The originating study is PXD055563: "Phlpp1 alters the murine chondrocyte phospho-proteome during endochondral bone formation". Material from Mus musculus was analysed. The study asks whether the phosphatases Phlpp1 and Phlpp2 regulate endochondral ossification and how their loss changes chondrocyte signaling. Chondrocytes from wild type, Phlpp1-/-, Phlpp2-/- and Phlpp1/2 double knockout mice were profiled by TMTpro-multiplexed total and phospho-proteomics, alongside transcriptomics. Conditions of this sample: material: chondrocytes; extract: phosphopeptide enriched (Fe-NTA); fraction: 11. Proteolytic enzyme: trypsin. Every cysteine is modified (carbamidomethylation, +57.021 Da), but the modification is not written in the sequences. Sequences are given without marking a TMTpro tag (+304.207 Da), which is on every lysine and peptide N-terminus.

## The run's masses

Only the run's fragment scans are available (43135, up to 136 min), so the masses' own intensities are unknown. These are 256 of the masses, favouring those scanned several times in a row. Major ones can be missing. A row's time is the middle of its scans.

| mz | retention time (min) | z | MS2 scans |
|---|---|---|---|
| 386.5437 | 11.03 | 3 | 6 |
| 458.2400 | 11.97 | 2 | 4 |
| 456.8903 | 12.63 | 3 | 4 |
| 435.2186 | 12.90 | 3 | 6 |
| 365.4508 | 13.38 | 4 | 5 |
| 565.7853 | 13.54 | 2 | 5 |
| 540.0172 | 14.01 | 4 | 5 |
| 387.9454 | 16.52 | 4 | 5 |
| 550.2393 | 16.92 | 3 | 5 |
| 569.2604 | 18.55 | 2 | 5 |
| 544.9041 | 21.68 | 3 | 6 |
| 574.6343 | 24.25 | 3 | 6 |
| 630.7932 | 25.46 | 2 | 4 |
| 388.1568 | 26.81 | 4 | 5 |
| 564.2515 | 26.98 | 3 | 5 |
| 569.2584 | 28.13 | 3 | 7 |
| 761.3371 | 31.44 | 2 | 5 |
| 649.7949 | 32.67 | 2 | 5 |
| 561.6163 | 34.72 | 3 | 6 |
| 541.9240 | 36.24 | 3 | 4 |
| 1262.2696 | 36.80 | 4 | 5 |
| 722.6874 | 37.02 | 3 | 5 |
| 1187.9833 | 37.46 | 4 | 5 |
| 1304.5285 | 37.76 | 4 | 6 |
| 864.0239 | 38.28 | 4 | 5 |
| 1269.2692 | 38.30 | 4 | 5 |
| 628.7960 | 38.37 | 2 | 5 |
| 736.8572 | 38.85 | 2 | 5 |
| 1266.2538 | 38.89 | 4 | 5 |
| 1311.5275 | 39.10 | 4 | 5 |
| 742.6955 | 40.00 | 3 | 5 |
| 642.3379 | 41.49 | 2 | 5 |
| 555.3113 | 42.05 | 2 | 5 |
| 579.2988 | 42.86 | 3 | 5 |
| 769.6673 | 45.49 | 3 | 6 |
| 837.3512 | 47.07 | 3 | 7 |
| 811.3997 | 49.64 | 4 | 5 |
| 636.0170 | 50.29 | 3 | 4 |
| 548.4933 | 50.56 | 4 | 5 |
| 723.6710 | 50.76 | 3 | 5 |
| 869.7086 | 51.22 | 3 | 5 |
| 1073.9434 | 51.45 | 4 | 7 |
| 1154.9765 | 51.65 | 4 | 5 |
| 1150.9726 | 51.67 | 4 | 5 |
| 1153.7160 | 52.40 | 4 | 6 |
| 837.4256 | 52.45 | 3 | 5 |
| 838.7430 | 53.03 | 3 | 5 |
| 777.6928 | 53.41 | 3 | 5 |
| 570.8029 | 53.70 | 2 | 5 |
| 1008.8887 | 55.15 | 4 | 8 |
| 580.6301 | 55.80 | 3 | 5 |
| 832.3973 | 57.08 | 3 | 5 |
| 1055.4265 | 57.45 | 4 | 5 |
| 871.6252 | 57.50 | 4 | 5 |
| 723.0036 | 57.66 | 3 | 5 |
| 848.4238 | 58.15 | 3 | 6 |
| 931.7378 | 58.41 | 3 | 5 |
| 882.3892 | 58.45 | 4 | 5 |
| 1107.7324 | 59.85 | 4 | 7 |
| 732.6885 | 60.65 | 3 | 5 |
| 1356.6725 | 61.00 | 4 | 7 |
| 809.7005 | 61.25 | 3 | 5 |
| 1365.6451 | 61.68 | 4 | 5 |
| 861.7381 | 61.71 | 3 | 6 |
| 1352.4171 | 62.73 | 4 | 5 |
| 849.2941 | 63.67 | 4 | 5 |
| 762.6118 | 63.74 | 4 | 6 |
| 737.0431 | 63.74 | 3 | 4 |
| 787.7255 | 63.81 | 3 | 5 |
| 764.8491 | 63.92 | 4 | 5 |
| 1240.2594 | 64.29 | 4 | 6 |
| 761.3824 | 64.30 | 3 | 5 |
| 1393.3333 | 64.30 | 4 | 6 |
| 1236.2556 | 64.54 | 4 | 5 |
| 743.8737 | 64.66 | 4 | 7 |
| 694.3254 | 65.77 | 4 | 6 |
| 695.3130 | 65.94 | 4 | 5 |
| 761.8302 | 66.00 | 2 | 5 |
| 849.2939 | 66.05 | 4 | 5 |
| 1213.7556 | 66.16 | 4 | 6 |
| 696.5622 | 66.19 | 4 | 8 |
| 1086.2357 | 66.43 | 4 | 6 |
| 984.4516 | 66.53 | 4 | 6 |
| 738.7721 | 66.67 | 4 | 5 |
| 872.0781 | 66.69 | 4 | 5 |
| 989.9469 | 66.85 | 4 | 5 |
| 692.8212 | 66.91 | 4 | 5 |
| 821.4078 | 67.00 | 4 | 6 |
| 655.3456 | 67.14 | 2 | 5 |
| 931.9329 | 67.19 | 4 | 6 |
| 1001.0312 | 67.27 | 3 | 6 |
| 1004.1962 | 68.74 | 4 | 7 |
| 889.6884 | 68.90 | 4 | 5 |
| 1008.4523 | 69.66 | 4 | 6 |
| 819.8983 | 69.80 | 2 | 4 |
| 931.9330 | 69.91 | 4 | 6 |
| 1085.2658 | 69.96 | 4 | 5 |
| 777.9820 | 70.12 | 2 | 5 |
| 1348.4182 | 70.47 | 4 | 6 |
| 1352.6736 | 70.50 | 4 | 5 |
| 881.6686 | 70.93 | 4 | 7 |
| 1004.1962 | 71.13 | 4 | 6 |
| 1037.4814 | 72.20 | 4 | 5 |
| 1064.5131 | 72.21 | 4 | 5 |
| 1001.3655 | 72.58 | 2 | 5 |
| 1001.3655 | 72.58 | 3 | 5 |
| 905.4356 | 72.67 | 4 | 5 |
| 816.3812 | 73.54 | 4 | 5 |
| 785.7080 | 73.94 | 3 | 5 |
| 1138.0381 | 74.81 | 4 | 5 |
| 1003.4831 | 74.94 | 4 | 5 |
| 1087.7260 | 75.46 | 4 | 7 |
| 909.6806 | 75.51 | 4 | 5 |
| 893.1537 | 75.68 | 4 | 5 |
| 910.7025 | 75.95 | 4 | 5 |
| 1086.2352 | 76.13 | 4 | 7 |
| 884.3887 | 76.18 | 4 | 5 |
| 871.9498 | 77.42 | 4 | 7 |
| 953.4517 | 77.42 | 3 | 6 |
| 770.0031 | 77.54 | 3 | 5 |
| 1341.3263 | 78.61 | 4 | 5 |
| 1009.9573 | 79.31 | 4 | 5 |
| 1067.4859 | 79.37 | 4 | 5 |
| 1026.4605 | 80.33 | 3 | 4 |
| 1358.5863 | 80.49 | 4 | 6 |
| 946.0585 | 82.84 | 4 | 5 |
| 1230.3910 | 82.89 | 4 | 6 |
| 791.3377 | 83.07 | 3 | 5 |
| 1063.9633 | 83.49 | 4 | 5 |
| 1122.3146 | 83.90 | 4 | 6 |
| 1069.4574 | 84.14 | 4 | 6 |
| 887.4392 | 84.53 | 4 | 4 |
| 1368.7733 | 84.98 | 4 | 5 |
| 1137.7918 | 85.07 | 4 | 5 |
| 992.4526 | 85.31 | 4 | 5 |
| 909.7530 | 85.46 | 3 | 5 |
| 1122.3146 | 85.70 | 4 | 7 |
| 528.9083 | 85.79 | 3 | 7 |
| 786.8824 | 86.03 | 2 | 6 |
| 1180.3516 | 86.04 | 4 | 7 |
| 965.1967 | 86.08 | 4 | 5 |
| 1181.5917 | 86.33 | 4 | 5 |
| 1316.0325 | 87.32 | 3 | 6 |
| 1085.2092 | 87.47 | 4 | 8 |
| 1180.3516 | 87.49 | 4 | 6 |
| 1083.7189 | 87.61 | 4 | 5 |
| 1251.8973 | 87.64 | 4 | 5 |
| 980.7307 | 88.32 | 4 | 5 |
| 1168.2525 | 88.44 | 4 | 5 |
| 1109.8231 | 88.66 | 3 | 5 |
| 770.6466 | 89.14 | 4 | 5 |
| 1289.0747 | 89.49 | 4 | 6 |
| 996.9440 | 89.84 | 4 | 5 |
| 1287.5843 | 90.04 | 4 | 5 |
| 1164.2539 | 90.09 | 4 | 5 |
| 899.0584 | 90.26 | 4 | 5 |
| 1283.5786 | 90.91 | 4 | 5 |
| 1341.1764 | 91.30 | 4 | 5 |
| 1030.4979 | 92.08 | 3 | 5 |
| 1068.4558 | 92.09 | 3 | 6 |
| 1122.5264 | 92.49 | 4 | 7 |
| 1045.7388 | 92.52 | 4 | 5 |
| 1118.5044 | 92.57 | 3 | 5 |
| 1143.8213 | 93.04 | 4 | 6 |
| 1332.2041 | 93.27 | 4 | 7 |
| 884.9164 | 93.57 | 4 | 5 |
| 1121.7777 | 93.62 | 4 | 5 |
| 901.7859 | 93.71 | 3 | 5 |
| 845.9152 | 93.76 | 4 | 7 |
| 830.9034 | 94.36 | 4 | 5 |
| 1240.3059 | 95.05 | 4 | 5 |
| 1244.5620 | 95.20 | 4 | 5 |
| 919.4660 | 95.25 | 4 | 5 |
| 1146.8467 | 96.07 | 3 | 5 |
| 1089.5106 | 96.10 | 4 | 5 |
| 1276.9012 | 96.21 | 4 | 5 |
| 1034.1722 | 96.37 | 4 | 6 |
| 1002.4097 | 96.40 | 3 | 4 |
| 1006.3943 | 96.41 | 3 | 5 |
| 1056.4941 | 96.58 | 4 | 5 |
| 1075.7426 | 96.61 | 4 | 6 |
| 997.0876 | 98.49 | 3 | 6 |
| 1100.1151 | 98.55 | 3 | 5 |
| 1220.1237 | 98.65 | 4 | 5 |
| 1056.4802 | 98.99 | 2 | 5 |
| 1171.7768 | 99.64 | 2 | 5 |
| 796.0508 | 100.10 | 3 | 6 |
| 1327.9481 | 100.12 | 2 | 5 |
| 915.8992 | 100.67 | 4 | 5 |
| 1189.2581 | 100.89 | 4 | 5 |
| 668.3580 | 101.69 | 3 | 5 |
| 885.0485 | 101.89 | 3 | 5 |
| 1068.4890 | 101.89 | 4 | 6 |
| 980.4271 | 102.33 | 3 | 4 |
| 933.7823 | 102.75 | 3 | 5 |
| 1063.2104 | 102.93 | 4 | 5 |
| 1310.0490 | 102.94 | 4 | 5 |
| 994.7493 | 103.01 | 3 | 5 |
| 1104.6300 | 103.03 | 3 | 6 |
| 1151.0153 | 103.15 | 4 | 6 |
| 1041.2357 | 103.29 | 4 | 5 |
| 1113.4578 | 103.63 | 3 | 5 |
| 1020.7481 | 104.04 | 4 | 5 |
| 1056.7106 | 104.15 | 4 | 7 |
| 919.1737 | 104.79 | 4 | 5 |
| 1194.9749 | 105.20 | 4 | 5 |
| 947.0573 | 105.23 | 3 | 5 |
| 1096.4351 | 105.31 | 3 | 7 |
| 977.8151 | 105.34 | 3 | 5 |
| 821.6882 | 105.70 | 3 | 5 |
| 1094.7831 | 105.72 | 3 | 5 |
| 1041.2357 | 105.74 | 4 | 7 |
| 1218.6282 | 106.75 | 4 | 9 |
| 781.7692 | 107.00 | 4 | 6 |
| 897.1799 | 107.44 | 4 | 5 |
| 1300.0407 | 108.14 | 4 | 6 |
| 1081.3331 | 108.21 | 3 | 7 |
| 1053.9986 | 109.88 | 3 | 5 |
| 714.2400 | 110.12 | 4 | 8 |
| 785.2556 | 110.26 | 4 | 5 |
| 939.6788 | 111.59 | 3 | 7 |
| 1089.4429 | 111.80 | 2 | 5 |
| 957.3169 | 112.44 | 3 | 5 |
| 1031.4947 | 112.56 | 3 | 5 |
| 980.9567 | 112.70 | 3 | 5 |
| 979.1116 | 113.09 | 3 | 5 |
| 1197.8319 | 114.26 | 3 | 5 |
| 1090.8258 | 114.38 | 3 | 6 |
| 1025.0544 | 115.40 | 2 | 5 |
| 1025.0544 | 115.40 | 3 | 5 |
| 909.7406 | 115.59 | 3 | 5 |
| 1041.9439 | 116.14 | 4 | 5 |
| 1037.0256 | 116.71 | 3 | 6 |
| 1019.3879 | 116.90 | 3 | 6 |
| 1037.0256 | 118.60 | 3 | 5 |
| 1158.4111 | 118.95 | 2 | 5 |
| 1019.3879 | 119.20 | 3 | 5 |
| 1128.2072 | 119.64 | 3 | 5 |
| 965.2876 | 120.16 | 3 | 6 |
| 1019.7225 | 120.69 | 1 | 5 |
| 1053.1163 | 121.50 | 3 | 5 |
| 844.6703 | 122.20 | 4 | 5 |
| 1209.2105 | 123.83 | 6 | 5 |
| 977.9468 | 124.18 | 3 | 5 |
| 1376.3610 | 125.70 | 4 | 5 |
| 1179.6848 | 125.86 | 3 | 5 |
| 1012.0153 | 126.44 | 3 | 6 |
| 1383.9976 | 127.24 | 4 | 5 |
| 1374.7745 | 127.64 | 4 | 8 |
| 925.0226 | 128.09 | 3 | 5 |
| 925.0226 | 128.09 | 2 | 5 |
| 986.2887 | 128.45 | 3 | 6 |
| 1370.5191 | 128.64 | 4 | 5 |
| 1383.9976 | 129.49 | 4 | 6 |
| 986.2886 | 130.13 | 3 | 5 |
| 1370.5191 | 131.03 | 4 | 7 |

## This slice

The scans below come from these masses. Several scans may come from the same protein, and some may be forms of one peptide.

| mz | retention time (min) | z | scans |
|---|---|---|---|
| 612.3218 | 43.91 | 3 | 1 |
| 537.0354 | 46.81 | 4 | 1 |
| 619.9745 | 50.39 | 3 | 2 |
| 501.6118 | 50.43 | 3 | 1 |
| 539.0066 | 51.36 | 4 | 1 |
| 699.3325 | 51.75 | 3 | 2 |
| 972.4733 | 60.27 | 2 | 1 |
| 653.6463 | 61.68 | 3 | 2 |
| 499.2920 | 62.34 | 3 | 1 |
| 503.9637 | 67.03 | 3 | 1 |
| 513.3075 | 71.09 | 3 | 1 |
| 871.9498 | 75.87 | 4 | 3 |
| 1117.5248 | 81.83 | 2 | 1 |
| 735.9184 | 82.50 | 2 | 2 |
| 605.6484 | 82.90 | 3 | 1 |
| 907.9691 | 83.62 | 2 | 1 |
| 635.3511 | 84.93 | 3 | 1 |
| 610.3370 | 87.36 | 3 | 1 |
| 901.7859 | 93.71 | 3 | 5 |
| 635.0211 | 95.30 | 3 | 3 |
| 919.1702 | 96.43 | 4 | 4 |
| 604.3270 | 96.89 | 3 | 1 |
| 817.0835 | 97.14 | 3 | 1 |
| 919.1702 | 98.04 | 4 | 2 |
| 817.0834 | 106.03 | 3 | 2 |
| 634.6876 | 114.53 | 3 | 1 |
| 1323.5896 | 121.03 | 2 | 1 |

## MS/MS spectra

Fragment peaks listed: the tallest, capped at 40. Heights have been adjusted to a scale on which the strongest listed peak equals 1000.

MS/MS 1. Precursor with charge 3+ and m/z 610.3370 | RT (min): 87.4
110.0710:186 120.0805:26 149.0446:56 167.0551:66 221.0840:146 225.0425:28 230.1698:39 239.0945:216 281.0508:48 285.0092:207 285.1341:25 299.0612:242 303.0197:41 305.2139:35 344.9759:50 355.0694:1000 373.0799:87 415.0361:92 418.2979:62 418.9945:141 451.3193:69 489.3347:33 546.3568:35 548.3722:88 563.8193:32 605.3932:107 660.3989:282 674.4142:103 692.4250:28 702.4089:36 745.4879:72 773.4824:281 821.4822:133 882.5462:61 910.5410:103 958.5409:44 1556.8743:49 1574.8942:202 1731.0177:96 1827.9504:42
Peak labels: y1 (451.3193), y2 (548.3722), y3 (605.3932), b1 (418.2979), b2 (489.3347), b3 (546.3568), b4 (660.3989), b5 (773.4824), b6 (910.5410), y4-H3PO4 (674.4142), y5-H3PO4 (821.4822), y6-H3PO4 (958.5409), b8-H3PO4^2+ (563.8193), a5 (745.4879), a6 (882.5462), Imm-H (110.0710), Imm-F (120.0805), cleaved tag (305.2139)
Proposed peptide: LAGNLHFS[Phospho]GPK (prob. 0.99)
Source protein: AHNAK nucleoprotein (Ahnak, E9Q616)

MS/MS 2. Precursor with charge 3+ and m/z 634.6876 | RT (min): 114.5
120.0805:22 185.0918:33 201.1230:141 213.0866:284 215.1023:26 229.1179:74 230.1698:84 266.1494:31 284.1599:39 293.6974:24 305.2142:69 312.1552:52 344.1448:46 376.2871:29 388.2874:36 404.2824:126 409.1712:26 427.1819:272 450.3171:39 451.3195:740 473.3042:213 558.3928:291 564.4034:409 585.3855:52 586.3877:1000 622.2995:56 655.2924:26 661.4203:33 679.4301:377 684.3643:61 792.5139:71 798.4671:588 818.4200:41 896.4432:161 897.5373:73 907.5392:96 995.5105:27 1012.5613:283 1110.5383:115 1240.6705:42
Peak labels: y1 (451.3195), y2 (564.4034), y3 (679.4301), y4 (792.5139), y5 (907.5392), b1 (404.2824), b3 (684.3643), b5 (896.4432), b6 (995.5105), b7 (1110.5383), y3-H2O (661.4203), b2-H3PO4 (473.3042), b3-H3PO4 (586.3877), b5-H3PO4 (798.4671), b6-H3PO4 (897.5373), b7-H3PO4 (1012.5613), b9-H3PO4 (1240.6705), a1 (376.2871), int(PD-CO) (185.0918), int(DL-CO) (201.1230), int(PD) (213.0866), int(DV) (215.1023), int(DL) (229.1179), int(PDV) (312.1552), int(DLD) (344.1448), int(PDVD) (427.1819), int(PDVDLD) (655.2924), cleaved tag (305.2142)
Proposed peptide: VS[Phospho]LPDVDLDLK (prob. 0.99)
Source protein: AHNAK nucleoprotein (Ahnak, E9Q616)

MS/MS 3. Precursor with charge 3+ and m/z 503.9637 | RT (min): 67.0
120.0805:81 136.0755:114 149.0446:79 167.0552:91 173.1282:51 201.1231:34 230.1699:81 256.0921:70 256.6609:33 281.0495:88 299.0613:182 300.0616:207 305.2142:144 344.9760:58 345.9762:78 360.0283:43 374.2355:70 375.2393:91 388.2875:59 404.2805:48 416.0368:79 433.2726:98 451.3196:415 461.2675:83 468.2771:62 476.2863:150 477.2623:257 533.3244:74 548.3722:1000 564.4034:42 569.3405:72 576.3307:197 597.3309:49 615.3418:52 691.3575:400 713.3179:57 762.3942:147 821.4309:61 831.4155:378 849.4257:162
Peak labels: y1 (451.3196), y2 (548.3722), b2 (477.2623), b3 (576.3307), b4 (691.3575), b5 (762.3942), b6 (849.4257), b6-H2O (831.4155), a6 (821.4309), int(SL-CO) (173.1282), int(SL) (201.1231), cleaved tag (305.2142)
Proposed peptide: GDVDASLPK (prob. 0.99)
Source protein: AHNAK nucleoprotein (Ahnak, E9Q616)

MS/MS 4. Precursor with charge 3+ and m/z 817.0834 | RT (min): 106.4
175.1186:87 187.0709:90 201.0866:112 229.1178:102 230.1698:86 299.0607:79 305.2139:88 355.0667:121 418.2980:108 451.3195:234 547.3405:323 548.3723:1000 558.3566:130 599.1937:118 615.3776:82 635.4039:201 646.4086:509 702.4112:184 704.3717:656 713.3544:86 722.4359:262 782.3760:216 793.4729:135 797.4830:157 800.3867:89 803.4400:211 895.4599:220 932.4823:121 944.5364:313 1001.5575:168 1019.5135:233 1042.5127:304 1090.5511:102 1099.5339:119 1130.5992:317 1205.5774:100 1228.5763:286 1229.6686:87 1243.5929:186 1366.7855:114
Peak labels: y1 (451.3195), y2 (548.3723), y3 (635.4039), y4 (722.4359), y5 (793.4729), y11^2+ (704.3717), b4 (713.3544), b5 (800.3867), b7 (1042.5127), b8 (1099.5339), b9 (1228.5763), b3-H3PO4 (558.3566), b4-H3PO4 (615.3776), b5-H3PO4 (702.4112), b5-H2O (782.3760), b6-H2O (895.4599), b7-H3PO4 (944.5364), b8-H3PO4 (1001.5575), b9-H3PO4 (1130.5992), b10-H3PO4 (1229.6686), int(EG) (187.0709), int(EA) (201.0866), int(EV) (229.1178), cleaved tag (305.2139)
Proposed peptide: AS[Phospho]LGSLEGEVEAEASSPK (prob. 0.99)
Source protein: AHNAK nucleoprotein (Ahnak, E9Q616)

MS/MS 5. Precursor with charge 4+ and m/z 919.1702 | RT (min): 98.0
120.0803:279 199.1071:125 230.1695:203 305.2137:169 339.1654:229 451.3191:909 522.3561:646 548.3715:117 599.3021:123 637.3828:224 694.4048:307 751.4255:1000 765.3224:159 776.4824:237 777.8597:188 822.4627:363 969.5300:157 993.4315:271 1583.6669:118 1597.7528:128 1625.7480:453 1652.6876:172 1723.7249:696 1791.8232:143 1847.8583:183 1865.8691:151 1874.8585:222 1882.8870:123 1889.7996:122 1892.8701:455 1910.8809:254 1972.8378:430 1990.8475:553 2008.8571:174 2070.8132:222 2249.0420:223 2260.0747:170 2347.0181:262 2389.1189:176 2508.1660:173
Peak labels: y1 (451.3191), y2 (522.3561), y3 (637.3828), y4 (694.4048), y5 (751.4255), y6 (822.4627), y7 (969.5300), b10 (1583.6669), b11-H3PO4 (1652.6876), b12-H3PO4 (1723.7249), b15-H3PO4 (2008.8571), int(TP) (199.1071), int(PTGTLE) (599.3021), Imm-F (120.0803), cleaved tag (305.2137)
Proposed peptide: SNS[Phospho]FSDEREFS[Phospho]APSTPTGTLEFAGGDAK (prob. 0.30); S[Phospho]NSFSDEREFS[Phospho]APSTPTGTLEFAGGDAK (prob. 0.25); SNSFS[Phospho]DEREFS[Phospho]APSTPTGTLEFAGGDAK (prob. 0.15)
These differ only in where the modification sits.
Source protein: AHNAK nucleoprotein (Ahnak, E9Q616), if the peptide is right

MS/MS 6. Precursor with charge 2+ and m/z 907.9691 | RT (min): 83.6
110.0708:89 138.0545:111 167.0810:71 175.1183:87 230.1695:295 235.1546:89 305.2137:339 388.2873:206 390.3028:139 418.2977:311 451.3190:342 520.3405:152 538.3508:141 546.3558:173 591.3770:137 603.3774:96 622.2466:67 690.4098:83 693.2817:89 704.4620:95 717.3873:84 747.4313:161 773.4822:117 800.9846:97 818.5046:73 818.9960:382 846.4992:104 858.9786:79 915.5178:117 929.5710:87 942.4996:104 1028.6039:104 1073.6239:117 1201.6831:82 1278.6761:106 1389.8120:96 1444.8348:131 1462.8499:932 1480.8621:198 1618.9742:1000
Peak labels: y1 (451.3190), b1 (418.2977), b2 (546.3558), b3 (603.3774), b4 (690.4098), b5 (747.4313), b6 (846.4992), y2-H3PO4 (520.3405), y3-H3PO4 (591.3770), y4-H3PO4 (704.4620), b7-H3PO4 (915.5178), b8-H3PO4 (1028.6039), a1 (390.3028), a6 (818.5046), precursor-H3PO4^2+ (858.9786), cleaved tag (305.2137)
Proposed peptide: LQGSGVS[Phospho]LAS[Phospho]K (prob. 0.99)
Source protein: AHNAK nucleoprotein (Ahnak, E9Q616)

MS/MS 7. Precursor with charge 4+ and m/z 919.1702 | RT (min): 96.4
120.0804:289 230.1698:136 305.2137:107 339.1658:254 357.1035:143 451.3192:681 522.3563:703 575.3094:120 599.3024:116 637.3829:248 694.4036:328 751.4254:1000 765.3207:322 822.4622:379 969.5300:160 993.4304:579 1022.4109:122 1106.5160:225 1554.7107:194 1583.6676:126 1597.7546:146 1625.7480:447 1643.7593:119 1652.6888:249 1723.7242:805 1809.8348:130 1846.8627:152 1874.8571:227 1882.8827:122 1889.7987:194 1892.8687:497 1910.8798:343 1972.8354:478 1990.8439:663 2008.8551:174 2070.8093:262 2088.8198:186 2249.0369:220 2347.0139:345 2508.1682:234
Peak labels: y1 (451.3192), y2 (522.3563), y3 (637.3829), y4 (694.4036), y5 (751.4254), y6 (822.4622), y7 (969.5300), b6 (1022.4109), b10 (1583.6676), b3-H3PO4 (575.3094), b11-H2O (1652.6888), b12-H3PO4 (1643.7593), b12-H2O (1723.7242), b15-H3PO4 (2008.8551), b15-H2O (2088.8198), int(PTGTLE) (599.3024), Imm-F (120.0804), cleaved tag (305.2137)
Proposed peptide: SNS[Phospho]FSDEREFSAPST[Phospho]PTGTLEFAGGDAK (prob. 0.20); SNS[Phospho]FSDEREFSAPS[Phospho]TPTGTLEFAGGDAK (prob. 0.15); S[Phospho]NSFSDEREFSAPST[Phospho]PTGTLEFAGGDAK (prob. 0.10); SNS[Phospho]FSDEREFS[Phospho]APSTPTGTLEFAGGDAK (prob. 0.10)
These differ only in where the modification sits.
Source protein: AHNAK nucleoprotein (Ahnak, E9Q616), if the peptide is right

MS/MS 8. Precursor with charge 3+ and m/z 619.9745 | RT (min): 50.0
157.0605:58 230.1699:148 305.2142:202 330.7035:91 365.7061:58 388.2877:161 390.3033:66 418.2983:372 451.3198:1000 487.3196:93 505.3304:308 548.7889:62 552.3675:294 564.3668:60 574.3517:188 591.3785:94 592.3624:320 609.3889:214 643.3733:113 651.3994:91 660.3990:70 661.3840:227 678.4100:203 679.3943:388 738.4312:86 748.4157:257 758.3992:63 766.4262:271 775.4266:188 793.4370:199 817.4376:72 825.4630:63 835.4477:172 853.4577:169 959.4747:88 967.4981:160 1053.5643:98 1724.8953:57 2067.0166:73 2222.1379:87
Peak labels: y1 (451.3198), y2 (552.3675), y3 (609.3889), b1 (418.2983), b2 (505.3304), b3 (592.3624), b4 (679.3943), b5 (766.4262), b6 (853.4577), b7 (967.4981), y3-H2O (591.3785), y4-H3PO4 (678.4100), y5-H3PO4 (793.4370), b2-H2O (487.3196), b3-H2O (574.3517), b4-H2O (661.3840), b5-H2O (748.4157), b6-H2O (835.4477), a1 (390.3033), a3 (564.3668), a4 (651.3994), a5 (738.4312), a6 (825.4630), cleaved tag (305.2142)
Proposed peptide: LSSSSSNDS[Phospho]GTK (prob. 0.99)
Source protein: AHNAK nucleoprotein (Ahnak, E9Q616)

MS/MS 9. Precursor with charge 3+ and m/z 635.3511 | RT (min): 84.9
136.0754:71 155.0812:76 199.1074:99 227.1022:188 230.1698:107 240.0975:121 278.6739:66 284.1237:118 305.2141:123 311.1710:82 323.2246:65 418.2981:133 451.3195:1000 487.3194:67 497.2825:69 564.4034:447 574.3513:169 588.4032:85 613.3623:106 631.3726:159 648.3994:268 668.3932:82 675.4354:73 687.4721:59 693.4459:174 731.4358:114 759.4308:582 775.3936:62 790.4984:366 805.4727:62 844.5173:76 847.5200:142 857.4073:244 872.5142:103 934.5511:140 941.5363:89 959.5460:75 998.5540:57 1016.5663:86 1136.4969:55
Peak labels: y1 (451.3195), y2 (564.4034), y3 (693.4459), y4 (790.4984), y5 (847.5200), y6 (934.5511), b1 (418.2981), b5 (857.4073), y3-H2O (675.4354), b2-H3PO4 (487.3194), b3-H3PO4 (574.3513), b4-H3PO4 (631.3726), b5-H3PO4 (759.4308), b6-H3PO4 (872.5142), b7-H3PO4 (959.5460), b8-H3PO4 (1016.5663), int(GP) (155.0812), int(PE-CO) (199.1074), int(PE) (227.1022), int(GPE) (284.1237), cleaved tag (305.2141)
Proposed peptide: LS[Phospho]SGQISGPEIK (prob. 0.60); LSS[Phospho]GQISGPEIK (prob. 0.35)
These differ only in where the modification sits.
Source protein: AHNAK nucleoprotein (Ahnak, E9Q616)

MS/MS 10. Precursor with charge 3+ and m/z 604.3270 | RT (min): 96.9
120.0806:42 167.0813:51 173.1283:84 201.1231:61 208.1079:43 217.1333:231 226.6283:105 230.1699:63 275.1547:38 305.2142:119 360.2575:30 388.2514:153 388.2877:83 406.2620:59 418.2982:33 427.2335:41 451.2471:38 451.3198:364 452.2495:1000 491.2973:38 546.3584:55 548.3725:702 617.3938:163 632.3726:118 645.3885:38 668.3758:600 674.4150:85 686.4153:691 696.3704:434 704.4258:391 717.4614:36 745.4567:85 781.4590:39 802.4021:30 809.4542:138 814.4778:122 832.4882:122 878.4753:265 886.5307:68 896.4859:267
Peak labels: y1 (451.3198), y2 (548.3725), y4 (802.4021), b1 (452.2495), b3 (696.3704), b4 (809.4542), b5 (896.4859), y3-H3PO4 (617.3938), y4-H3PO4 (704.4258), b3-CH4SO (632.3726), b4-CH4SO (745.4567), b5-CH4SO (832.4882), b5-H2O (878.4753), a3 (668.3758), a4 (781.4590), int(LS-CO) (173.1283), int(LS) (201.1231), Imm-F (120.0806), cleaved tag (305.2142)
Proposed peptide: M[Oxidation]PFLSISS[Phospho]PK (prob. 0.95)
Source protein: AHNAK nucleoprotein (Ahnak, E9Q616)

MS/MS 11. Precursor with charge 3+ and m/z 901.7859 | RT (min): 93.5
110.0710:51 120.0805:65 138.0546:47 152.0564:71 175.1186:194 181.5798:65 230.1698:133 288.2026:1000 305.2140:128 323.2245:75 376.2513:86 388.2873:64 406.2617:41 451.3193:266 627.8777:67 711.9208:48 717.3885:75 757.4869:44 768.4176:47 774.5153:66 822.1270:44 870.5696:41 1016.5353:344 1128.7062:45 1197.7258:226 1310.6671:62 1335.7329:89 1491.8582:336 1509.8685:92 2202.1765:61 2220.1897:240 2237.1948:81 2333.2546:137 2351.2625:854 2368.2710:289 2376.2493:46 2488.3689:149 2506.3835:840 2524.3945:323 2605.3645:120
Peak labels: y1 (175.1186), y2 (288.2026), y7 (717.3885), y10 (1016.5353), b1 (406.2617), b4 (774.5153), b8 (1128.7062), y14-H3PO4 (1310.6671), b4-NH3 (757.4869), b5-NH3 (870.5696), b9-H3PO4 (1197.7258), b10-H3PO4^2+ (627.8777), b12-H3PO4^2+ (711.9208), cleaved tag (305.2140)
Proposed peptide: TVIRLPSGS[Phospho]GPAS[Phospho]PTTGSAVDIR (prob. 0.80)
Source protein: AHNAK nucleoprotein (Ahnak, E9Q616), if the peptide is right

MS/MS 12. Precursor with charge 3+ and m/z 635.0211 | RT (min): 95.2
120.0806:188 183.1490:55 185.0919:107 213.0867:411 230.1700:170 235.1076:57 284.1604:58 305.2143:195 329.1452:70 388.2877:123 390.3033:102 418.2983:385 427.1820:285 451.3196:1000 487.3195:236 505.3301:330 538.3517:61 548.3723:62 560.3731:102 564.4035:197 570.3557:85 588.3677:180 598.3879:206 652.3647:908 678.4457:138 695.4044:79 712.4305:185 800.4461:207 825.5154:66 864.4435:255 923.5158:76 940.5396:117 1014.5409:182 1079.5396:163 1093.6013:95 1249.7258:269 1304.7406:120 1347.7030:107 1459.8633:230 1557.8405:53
Peak labels: y1 (451.3196), y2 (598.3879), y3 (712.4305), y4 (825.5154), y5 (940.5396), b1 (418.2983), b2 (505.3301), b3 (652.3647), b5 (864.4435), y3-NH3 (695.4044), y5-NH3 (923.5158), b2-H2O (487.3195), b3-CH4SO (588.3677), b5-CH4SO (800.4461), b7-CH4SO (1014.5409), a1 (390.3033), int(PD-CO) (185.0919), int(PD) (213.0867), int(PDVD) (427.1820), Imm-F (120.0806), cleaved tag (305.2143)
Proposed peptide: ISM[Oxidation]PDVDLNFK (prob. 0.90)

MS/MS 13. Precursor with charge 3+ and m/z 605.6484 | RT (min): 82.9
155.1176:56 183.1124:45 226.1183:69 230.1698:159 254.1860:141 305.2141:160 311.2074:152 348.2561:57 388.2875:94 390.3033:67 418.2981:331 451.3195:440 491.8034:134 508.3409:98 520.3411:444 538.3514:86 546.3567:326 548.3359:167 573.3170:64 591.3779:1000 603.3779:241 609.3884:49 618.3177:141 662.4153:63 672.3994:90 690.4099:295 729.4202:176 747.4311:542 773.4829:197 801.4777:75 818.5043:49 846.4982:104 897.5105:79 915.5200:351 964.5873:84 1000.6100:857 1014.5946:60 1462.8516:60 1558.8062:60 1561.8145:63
Same neutral mass as scan 6, in a different charge state. Shared peaks include scan 6's b1, b2, b3, b4, b5, b6 and y1.
Peak labels: y1 (451.3195), y2 (618.3177), b1 (418.2981), b2 (546.3567), b3 (603.3779), b4 (690.4099), b5 (747.4311), b6 (846.4982), y2-H3PO4 (520.3411), y3-H3PO4 (591.3779), b4-H2O (672.3994), b5-H2O (729.4202), b7-H3PO4 (915.5200), a1 (390.3033), a4 (662.4153), a6 (818.5043), cleaved tag (305.2141)
Proposed peptide: LQGSGVS[Phospho]LAS[Phospho]K (prob. 0.99)
Source protein: AHNAK nucleoprotein (Ahnak, E9Q616)

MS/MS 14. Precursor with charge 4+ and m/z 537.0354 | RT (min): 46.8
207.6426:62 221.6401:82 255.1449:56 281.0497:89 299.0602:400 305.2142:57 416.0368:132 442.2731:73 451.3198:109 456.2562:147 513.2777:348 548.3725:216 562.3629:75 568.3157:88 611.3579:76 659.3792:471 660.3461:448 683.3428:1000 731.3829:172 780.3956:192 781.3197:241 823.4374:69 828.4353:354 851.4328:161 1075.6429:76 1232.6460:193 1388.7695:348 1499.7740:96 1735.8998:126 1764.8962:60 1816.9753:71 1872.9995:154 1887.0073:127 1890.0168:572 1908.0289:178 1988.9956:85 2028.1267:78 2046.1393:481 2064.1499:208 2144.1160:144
Peak labels: y1 (451.3198), y2 (548.3725), y6 (1075.6429), y9 (1388.7695), b3-H3PO4 (659.3792), b10-H3PO4 (1499.7740), a2 (562.3629), cleaved tag (305.2142)
Proposed peptide: RES[Phospho]PSEERLEPK (prob. 0.85)
Source protein: Mitotic deacetylase associated SANT domain protein (Mideas, E9Q2I4)

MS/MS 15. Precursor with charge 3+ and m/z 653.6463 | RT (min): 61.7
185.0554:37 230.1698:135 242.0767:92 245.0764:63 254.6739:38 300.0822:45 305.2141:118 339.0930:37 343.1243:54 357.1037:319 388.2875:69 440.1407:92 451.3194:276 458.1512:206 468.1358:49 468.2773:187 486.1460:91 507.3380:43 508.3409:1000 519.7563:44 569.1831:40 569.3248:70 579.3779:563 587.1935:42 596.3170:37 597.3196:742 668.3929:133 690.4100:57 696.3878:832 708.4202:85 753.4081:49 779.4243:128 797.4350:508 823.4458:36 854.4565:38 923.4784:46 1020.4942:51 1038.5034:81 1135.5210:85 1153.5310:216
Peak labels: y1 (451.3194), y2 (508.3409), y2^2+ (254.6739), y3 (579.3779), y4 (708.4202), y5 (823.4458), b1 (468.2773), b2 (597.3196), b3 (696.3878), b4 (797.4350), b5 (854.4565), y4-H2O (690.4100), b4-H2O (779.4243), b6-H3PO4 (923.4784), b7-H3PO4 (1038.5034), b8-H3PO4 (1153.5310), a2 (569.3248), a3 (668.3929), int(DE) (245.0764), cleaved tag (305.2141)
Proposed peptide: YEVTGS[Phospho]DDEAGK (prob. 0.99)
Source protein: AHNAK nucleoprotein (Ahnak, E9Q616)

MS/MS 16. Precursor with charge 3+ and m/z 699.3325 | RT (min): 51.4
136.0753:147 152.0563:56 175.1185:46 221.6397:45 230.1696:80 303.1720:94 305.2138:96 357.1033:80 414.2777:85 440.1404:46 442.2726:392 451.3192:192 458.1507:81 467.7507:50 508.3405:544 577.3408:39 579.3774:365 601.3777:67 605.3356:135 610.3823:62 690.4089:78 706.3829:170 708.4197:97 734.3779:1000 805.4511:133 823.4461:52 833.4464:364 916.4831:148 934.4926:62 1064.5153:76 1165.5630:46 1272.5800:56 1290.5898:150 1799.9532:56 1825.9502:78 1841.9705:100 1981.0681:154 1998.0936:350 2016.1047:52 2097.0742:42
Relative to scan 15, the neutral mass is about 137.06 Da heavier. Shared peaks include scan 15's y1, y2, y3, y4 and y5. Moved by the same mass: that scan's b1 to 605.3356 (b2 here), b2 to 734.3779 (b3 here), b3 to 833.4464 (b4 here), b4 to 934.4926 (b5 here).
Peak labels: y1 (451.3192), y2 (508.3405), y3 (579.3774), y4 (708.4197), y5 (823.4461), b1 (442.2726), b1^2+ (221.6397), b2 (605.3356), b2^2+ (303.1720), b3 (734.3779), b4 (833.4464), b5 (934.4926), b5^2+ (467.7507), y4-H2O (690.4089), y8-H3PO4 (1064.5153), y9-H3PO4 (1165.5630), b5-H2O (916.4831), b9-H3PO4 (1290.5898), a1 (414.2777), a2 (577.3408), a3 (706.3829), a4 (805.4511), Imm-Y (136.0753), cleaved tag (305.2138)
Proposed peptide: HYEVTGS[Phospho]DDEAGK (prob. 0.99)
Source protein: AHNAK nucleoprotein (Ahnak, E9Q616)

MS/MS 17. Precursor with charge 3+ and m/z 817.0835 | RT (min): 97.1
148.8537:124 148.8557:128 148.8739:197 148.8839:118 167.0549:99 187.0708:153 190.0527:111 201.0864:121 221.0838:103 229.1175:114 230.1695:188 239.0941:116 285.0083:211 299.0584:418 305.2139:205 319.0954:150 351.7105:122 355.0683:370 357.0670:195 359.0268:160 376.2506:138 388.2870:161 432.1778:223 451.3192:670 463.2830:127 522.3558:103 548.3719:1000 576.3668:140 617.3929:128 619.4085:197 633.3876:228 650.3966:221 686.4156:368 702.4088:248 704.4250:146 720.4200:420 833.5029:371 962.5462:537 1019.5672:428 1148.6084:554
Peak labels: y1 (451.3192), y2 (548.3719), b1 (376.2506), b2 (463.2830), b3 (576.3668), b4 (633.3876), b5 (720.4200), b6 (833.5029), b7 (962.5462), b8 (1019.5672), b9 (1148.6084), y3-H3PO4 (617.3929), y4-H3PO4 (704.4250), b5-H2O (702.4088), int(EG) (187.0708), int(EA) (201.0864), int(EV) (229.1175), cleaved tag (305.2139)
Proposed peptide: ASLGSLEGEVEAEASS[Phospho]PK (prob. 0.95)
Source protein: AHNAK nucleoprotein (Ahnak, E9Q616)

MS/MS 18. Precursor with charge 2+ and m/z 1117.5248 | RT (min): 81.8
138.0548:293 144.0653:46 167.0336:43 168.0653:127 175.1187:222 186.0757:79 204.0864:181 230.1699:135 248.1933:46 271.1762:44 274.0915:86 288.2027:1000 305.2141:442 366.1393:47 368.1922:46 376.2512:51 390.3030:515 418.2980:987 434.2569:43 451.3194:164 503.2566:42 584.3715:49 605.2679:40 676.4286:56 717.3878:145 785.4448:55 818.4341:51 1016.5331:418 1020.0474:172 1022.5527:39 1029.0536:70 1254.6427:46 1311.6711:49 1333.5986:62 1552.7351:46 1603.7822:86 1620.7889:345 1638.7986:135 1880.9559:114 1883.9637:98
Peak labels: y1 (175.1187), y2 (288.2027), y7 (717.3878), y8 (818.4341), y10 (1016.5331), b1 (418.2980), y2-NH3 (271.1762), b3-H3PO4 (584.3715), b6-H3PO4 (785.4448), a1 (390.3030), cleaved tag (305.2141)
Proposed peptide: LPS[Phospho]GSGPAS[Phospho]PTTGSAVDIR (prob. 0.60); LPSGS[Phospho]GPAS[Phospho]PTTGSAVDIR (prob. 0.25)
These differ only in where the modification sits.
Source protein: AHNAK nucleoprotein (Ahnak, E9Q616)

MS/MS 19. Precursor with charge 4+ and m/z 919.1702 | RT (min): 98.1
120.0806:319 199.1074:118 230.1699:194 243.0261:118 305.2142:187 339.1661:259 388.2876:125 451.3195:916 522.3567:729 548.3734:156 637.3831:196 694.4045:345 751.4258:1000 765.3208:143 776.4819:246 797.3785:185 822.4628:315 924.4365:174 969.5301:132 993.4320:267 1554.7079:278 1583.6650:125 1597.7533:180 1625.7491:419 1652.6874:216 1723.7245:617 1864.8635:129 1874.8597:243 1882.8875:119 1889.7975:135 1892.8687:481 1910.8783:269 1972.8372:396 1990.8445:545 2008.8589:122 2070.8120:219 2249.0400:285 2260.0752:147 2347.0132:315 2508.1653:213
Peak labels: y1 (451.3195), y2 (522.3567), y3 (637.3831), y4 (694.4045), y5 (751.4258), y6 (822.4628), y7 (969.5301), b10 (1583.6650), b6-H3PO4 (924.4365), b11-H3PO4 (1652.6874), b12-H3PO4 (1723.7245), b15-H3PO4 (2008.8589), int(TP) (199.1074), Imm-F (120.0806), cleaved tag (305.2142)
Proposed peptide: SNS[Phospho]FSDEREFS[Phospho]APSTPTGTLEFAGGDAK (prob. 0.30); S[Phospho]NSFSDEREFS[Phospho]APSTPTGTLEFAGGDAK (prob. 0.25); SNSFS[Phospho]DEREFS[Phospho]APSTPTGTLEFAGGDAK (prob. 0.10); SNS[Phospho]FSDEREFSAPST[Phospho]PTGTLEFAGGDAK (prob. 0.05)
These differ only in where the modification sits.
Source protein: AHNAK nucleoprotein (Ahnak, E9Q616), if the peptide is right

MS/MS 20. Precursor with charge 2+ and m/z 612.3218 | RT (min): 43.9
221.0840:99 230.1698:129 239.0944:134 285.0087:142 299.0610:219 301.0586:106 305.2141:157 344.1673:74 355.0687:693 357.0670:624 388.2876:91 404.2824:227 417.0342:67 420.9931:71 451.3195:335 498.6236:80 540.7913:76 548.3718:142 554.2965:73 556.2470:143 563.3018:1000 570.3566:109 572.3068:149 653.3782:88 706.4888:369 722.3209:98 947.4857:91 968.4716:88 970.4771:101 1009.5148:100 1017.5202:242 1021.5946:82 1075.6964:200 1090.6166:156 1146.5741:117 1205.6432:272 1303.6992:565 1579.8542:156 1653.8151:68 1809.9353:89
Peak labels: no ion series assigned
Proposed peptide: none found

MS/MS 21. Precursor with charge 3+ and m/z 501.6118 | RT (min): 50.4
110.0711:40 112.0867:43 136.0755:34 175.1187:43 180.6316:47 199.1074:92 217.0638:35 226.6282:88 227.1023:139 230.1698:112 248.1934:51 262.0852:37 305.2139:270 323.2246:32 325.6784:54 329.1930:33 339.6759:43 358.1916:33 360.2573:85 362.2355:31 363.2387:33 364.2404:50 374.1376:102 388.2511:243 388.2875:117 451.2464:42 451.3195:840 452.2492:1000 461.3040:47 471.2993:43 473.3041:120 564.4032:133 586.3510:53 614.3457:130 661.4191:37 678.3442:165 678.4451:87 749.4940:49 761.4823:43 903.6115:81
Peak labels: y1 (451.3195), y2 (564.4032), y3 (678.4451), b1 (452.2492), b3 (678.3442), y3-NH3 (661.4191), y4-CH4SO (761.4823), b3-CH4SO (614.3457), int(PE-CO) (199.1074), int(PE) (227.1023), int(M[Oxidation]N) (262.0852), int(PEM[Oxidation]) (374.1376), cleaved tag (305.2139)
Proposed peptide: M[Oxidation]PEM[Oxidation]NIK (prob. 0.99)
Source protein: AHNAK nucleoprotein (Ahnak, E9Q616)

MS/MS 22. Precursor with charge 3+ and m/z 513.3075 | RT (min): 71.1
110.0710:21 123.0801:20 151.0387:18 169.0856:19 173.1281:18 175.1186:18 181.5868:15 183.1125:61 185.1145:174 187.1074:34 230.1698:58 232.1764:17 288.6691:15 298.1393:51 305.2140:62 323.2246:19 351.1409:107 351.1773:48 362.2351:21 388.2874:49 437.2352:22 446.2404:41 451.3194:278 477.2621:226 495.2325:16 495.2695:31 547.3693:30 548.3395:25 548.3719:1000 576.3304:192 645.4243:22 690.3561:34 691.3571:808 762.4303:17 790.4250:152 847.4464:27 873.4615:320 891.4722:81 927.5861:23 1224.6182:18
Peak labels: y1 (451.3194), y2 (548.3719), b1 (362.2351), b2 (477.2621), b3 (576.3304), b4 (691.3571), b5 (790.4250), b6 (891.4722), b6-H2O (873.4615), a3 (548.3395), a5 (762.4303), cleaved tag (305.2140)
Proposed peptide: GDVDVTVPK (prob. 0.99)
Source protein: AHNAK nucleoprotein (Ahnak, E9Q616)

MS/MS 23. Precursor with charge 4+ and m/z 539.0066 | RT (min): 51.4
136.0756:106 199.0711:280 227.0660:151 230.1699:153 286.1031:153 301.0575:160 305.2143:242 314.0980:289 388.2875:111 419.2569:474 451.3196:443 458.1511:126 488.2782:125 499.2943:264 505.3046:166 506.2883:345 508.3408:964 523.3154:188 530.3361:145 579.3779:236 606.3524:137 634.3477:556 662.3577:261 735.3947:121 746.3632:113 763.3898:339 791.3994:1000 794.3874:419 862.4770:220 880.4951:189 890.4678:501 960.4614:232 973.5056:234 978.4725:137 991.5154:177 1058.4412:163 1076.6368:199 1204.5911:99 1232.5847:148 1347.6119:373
Against scan 16, this peptide measures about 57.02 Da heavier. Shared peaks include that scan's y1, y2 and y3. Moved by the same mass: that scan's b1 to 499.2943 (b2 here), b2 to 662.3577 (b3 here), b3 to 791.3994 (b4 here), b4 to 890.4678 (b5 here), b5 to 991.5154 (b6 here).
Peak labels: y1 (451.3196), y2 (508.3408), y3 (579.3779), b2 (499.2943), b3 (662.3577), b4 (791.3994), b5 (890.4678), b6 (991.5154), b6-H2O (973.5056), b9-H3PO4 (1232.5847), b10-H3PO4 (1347.6119), a5 (862.4770), Imm-Y (136.0756), cleaved tag (305.2143)
Proposed peptide: GHYEVTGS[Phospho]DDEAGK (prob. 0.95)
Source protein: AHNAK nucleoprotein (Ahnak, E9Q616)

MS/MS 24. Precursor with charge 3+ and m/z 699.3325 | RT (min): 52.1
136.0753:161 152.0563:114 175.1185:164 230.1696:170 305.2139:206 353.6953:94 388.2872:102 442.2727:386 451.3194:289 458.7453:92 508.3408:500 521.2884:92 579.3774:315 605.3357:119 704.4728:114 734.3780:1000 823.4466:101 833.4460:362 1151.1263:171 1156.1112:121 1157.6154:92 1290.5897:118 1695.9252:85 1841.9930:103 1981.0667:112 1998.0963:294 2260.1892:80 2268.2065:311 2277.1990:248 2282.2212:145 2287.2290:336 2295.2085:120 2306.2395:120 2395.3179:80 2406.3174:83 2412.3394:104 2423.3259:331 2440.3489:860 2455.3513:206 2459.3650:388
Same precursor as scan 16. A modification may sit on another residue here, which would move the fragments between the two sites. Recurring here: that scan's b1, b2, b3, b4, y1, y2, y3 and y5.
Peak labels: y1 (451.3194), y2 (508.3408), y3 (579.3774), y5 (823.4466), b1 (442.2727), b2 (605.3357), b3 (734.3780), b4 (833.4460), b5-H3PO4^2+ (458.7453), b9-H3PO4 (1290.5897), Imm-Y (136.0753), cleaved tag (305.2139)
Proposed peptide: HYEVT[Phospho]GSDDEAGK (prob. 0.90); HYEVTGS[Phospho]DDEAGK (prob. 0.05)
These differ only in where the modification sits.
Source protein: AHNAK nucleoprotein (Ahnak, E9Q616)

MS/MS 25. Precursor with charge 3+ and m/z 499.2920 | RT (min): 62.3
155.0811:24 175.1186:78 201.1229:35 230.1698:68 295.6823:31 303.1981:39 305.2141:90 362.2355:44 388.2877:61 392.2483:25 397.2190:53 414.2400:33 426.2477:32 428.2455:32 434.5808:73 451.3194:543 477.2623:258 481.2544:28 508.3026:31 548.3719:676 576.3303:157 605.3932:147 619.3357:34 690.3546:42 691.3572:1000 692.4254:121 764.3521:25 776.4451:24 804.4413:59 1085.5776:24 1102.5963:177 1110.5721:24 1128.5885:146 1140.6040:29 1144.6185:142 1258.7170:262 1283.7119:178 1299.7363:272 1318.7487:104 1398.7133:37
Peak labels: y1 (451.3194), y2 (548.3719), y3 (605.3932), y3^2+ (303.1981), y4 (692.4254), b1 (362.2355), b2 (477.2623), b3 (576.3303), b4 (691.3572), b5 (804.4413), a5 (776.4451), int(GP) (155.0811), int(IS) (201.1229), cleaved tag (305.2141)
Proposed peptide: GDVDISGPK (prob. 0.99)
Source protein: AHNAK nucleoprotein (Ahnak, E9Q616)

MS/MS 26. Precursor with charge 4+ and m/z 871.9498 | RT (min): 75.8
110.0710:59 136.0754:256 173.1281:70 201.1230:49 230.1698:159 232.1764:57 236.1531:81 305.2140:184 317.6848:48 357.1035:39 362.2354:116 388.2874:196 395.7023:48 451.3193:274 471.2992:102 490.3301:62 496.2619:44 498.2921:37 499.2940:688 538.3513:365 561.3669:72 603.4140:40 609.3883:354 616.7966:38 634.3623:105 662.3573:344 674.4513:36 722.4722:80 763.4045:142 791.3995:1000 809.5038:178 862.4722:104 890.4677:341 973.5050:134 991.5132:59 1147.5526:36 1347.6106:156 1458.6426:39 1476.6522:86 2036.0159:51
Compared with scan 23, this peptide measures about 1331.77 Da heavier. Shared peaks include that scan's b2, b3, b4, b5, b6 and y1.
Peak labels: y1 (451.3193), y2 (538.3513), y3 (609.3883), y4 (722.4722), y5 (809.5038), b1 (362.2354), b2 (499.2940), b3 (662.3573), b4 (791.3995), b5 (890.4677), b6 (991.5132), b6^2+ (496.2619), b6-H2O (973.5050), b9-H3PO4^2+ (616.7966), b10-H3PO4 (1347.6106), b11-H3PO4 (1476.6522), a2 (471.2992), a3 (634.3623), a4 (763.4045), a5 (862.4722), int(VT-CO) (173.1281), int(VT) (201.1230), int(GK) (490.3301), int(AGK) (561.3669), int(GKL) (603.4140), int(KLQ) (674.4513), Imm-H (110.0710), Imm-Y (136.0754), cleaved tag (305.2140)
Proposed peptide: GHYEVTGS[Phospho]DDEAGKLQGSGVSLASK (prob. 0.98)
Source protein: AHNAK nucleoprotein (Ahnak, E9Q616)

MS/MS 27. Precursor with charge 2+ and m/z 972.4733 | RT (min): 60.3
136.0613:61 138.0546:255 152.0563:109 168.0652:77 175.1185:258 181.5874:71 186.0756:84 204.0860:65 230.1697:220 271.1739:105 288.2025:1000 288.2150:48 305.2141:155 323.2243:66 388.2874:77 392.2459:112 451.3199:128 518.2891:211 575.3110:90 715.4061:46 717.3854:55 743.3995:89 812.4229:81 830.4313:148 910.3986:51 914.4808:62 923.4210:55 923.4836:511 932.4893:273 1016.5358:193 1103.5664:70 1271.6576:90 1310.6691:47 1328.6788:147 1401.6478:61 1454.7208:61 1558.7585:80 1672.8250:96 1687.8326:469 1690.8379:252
Peak labels: y1 (175.1185), y2 (288.2025), y7 (717.3854), y10 (1016.5358), y11 (1103.5664), y13 (1271.6576), y14 (1328.6788), b1 (392.2459), y2-NH3 (271.1739), y14-H2O (1310.6691), y16-H3PO4 (1454.7208), b3-H3PO4 (518.2891), b4-H3PO4 (575.3110), b6-H3PO4 (743.3995), b7-H3PO4 (830.4313), b7-H2O (910.3986), b15-H3PO4 (1558.7585), precursor-H3PO4^2+ (923.4836), cleaved tag (305.2141)
Proposed peptide: SGS[Phospho]GPASPTTGSAVDIR (prob. 0.99)
Source protein: AHNAK nucleoprotein (Ahnak, E9Q616)

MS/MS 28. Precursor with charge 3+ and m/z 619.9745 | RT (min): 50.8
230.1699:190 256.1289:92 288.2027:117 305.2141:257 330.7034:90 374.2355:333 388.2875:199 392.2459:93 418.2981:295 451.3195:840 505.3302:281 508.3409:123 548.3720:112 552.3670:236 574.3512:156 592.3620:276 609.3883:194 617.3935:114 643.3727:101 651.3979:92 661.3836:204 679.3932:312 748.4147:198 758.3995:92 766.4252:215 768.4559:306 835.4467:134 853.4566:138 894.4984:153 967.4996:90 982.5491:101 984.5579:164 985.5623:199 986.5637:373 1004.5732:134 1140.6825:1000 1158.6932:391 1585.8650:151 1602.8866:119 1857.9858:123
Same precursor as scan 8. The peaks in common include that scan's b3, b4, b5, b6, b7, y1, y2 and y3.
Peak labels: y1 (451.3195), y2 (552.3670), y3 (609.3883), b1 (418.2981), b2 (505.3302), b3 (592.3620), b4 (679.3932), b5 (766.4252), b6 (853.4566), b7 (967.4996), b3-H2O (574.3512), b4-H2O (661.3836), b5-H2O (748.4147), b6-H2O (835.4467), a4 (651.3979), cleaved tag (305.2141)
Proposed peptide: LSSSSSNDS[Phospho]GTK (prob. 0.99)
Source protein: AHNAK nucleoprotein (Ahnak, E9Q616)

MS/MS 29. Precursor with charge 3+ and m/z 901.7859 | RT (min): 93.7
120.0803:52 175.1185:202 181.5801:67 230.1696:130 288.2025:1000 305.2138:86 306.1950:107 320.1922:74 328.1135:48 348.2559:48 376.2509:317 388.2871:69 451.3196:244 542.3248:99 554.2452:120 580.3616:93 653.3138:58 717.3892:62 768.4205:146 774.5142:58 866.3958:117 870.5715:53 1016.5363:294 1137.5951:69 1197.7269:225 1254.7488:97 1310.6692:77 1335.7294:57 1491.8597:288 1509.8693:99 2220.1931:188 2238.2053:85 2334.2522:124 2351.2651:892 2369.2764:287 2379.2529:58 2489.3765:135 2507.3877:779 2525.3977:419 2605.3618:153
Peak labels: y1 (175.1185), y2 (288.2025), y7 (717.3892), y10 (1016.5363), b4 (774.5142), y14-H3PO4 (1310.6692), b5-NH3 (870.5715), b9-H3PO4 (1197.7269), b10-H3PO4 (1254.7488), cleaved tag (305.2138)
Proposed peptide: TVIRLPSGS[Phospho]GPAS[Phospho]PTTGSAVDIR (prob. 0.45); TVIRLPS[Phospho]GSGPAS[Phospho]PTTGSAVDIR (prob. 0.40)
These differ only in where the modification sits.
Source protein: AHNAK nucleoprotein (Ahnak, E9Q616)

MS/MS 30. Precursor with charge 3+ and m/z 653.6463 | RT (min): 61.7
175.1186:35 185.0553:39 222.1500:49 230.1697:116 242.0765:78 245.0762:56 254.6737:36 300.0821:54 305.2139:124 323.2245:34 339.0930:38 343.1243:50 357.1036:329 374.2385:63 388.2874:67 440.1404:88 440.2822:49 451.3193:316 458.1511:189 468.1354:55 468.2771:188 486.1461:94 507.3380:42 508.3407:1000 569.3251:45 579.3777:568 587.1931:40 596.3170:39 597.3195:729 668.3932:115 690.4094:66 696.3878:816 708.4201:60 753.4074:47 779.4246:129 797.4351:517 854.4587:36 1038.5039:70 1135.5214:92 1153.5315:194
The same precursor as scan 15 and at about the same time. Recurring here: scan 15's b3, b4, b5, y1, y2, y2^2+, y3 and y4.
Peak labels: y1 (451.3193), y2 (508.3407), y2^2+ (254.6737), y3 (579.3777), y4 (708.4201), b1 (468.2771), b2 (597.3195), b3 (696.3878), b4 (797.4351), b5 (854.4587), y4-H2O (690.4094), b4-H2O (779.4246), b7-H3PO4 (1038.5039), b8-H3PO4 (1153.5315), a1 (440.2822), a2 (569.3251), a3 (668.3932), int(DE) (245.0762), cleaved tag (305.2139)
Proposed peptide: YEVTGS[Phospho]DDEAGK (prob. 0.99)
Source protein: AHNAK nucleoprotein (Ahnak, E9Q616)

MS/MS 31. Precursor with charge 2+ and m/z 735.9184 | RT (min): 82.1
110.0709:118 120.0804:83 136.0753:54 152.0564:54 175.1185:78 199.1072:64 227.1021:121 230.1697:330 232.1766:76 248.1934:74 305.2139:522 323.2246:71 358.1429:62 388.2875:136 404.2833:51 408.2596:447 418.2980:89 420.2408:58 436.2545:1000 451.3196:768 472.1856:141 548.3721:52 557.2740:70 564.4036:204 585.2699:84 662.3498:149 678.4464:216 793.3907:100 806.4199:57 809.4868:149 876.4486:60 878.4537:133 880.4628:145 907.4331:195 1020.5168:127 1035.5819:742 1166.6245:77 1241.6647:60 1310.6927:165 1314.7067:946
Relative to scan 21, this peptide measures about 31.99 Da lighter. Recurring here: that scan's y1, y2 and y3.
Peak labels: y1 (451.3196), y2 (564.4036), y3 (678.4464), y4 (809.4868), y6 (1035.5819), b1 (436.2545), b3 (662.3498), b4 (793.3907), b5 (907.4331), b6 (1020.5168), a1 (408.2596), int(PE-CO) (199.1072), int(PE) (227.1021), int(PEM) (358.1429), int(PEMN) (472.1856), int(PEMNI) (585.2699), cleaved tag (305.2139)
Proposed peptide: MPEMNIK (prob. 0.99)
Source protein: AHNAK nucleoprotein (Ahnak, E9Q616)

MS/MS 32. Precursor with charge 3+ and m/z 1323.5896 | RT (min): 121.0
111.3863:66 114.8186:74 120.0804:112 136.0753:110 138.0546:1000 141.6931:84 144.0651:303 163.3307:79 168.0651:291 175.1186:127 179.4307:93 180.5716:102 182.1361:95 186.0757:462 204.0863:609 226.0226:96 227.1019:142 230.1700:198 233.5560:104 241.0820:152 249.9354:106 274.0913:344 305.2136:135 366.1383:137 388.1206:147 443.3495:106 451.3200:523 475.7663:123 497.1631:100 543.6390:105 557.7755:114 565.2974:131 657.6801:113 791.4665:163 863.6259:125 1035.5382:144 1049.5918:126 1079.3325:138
Peak labels: no ion series assigned
Proposed peptide: no reliable match

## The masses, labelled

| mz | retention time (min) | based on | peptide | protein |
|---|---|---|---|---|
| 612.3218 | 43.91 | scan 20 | no label | - |
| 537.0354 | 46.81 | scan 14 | RES[Phospho]PSEERLEPK | Mideas |
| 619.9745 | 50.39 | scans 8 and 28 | LSSSSSNDS[Phospho]GTK | Ahnak |
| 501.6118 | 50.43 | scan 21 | M[Oxidation]PEM[Oxidation]NIK | Ahnak |
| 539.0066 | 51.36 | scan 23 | GHYEVTGS[Phospho]DDEAGK | Ahnak |
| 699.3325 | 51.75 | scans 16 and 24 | HYEVTGS[Phospho]DDEAGK | Ahnak |
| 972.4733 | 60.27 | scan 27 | SGS[Phospho]GPASPTTGSAVDIR | Ahnak |
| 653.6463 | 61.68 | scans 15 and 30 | YEVTGS[Phospho]DDEAGK | Ahnak |
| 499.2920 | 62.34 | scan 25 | GDVDISGPK | Ahnak |
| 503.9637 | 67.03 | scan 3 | GDVDASLPK | Ahnak |
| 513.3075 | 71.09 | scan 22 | GDVDVTVPK | Ahnak |
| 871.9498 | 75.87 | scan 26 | GHYEVTGS[Phospho]DDEAGKLQGSGVSLASK | Ahnak |
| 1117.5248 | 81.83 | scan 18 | LPS[Phospho]GSGPAS[Phospho]PTTGSAVDIR (site uncertain) | Ahnak |
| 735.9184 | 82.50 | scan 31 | MPEMNIK | Ahnak |
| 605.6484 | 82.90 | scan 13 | LQGSGVS[Phospho]LAS[Phospho]K | Ahnak |
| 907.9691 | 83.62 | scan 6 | LQGSGVS[Phospho]LAS[Phospho]K | Ahnak |
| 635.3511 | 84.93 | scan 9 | LS[Phospho]SGQISGPEIK (site uncertain) | Ahnak |
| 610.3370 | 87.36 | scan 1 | LAGNLHFS[Phospho]GPK | Ahnak |
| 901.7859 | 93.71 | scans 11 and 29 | TVIRLPSGS[Phospho]GPAS[Phospho]PTTGSAVDIR (uncertain) | Ahnak, if the peptide is right |
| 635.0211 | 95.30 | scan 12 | ISM[Oxidation]PDVDLNFK | - |
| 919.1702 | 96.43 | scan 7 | SNS[Phospho]FSDEREFSAPST[Phospho]PTGTLEFAGGDAK (only a guess) | Ahnak, if the peptide is right |
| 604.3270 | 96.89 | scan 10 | M[Oxidation]PFLSISS[Phospho]PK | Ahnak |
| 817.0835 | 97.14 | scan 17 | ASLGSLEGEVEAEASS[Phospho]PK | Ahnak |
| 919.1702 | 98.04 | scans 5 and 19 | SNS[Phospho]FSDEREFS[Phospho]APSTPTGTLEFAGGDAK (only a guess) | Ahnak, if the peptide is right |
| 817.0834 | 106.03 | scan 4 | AS[Phospho]LGSLEGEVEAEASSPK | Ahnak |
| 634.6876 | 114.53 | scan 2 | VS[Phospho]LPDVDLDLK | Ahnak |
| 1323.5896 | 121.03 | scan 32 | no label | - |

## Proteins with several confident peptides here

- Scans 1, 2, 3, 4, 6, 8, 9, 10, 13, 15, 16, 17, 18, 21, 22, 23, 24, 25, 26, 27, 28, 29, 30 and 31: 18 peptides of AHNAK nucleoprotein (Ahnak, E9Q616). These scans cover residues 205-227, 935-941, 1066-1076, 2117-2125, 3037-3045, 3133-3142, 4179-4187, 5286-5297, 5386-5396, 5521-5538, 5600-5624 and 5628-5639 of its 5656 residues. Scans 5, 7, 11 and 19 may belong here too.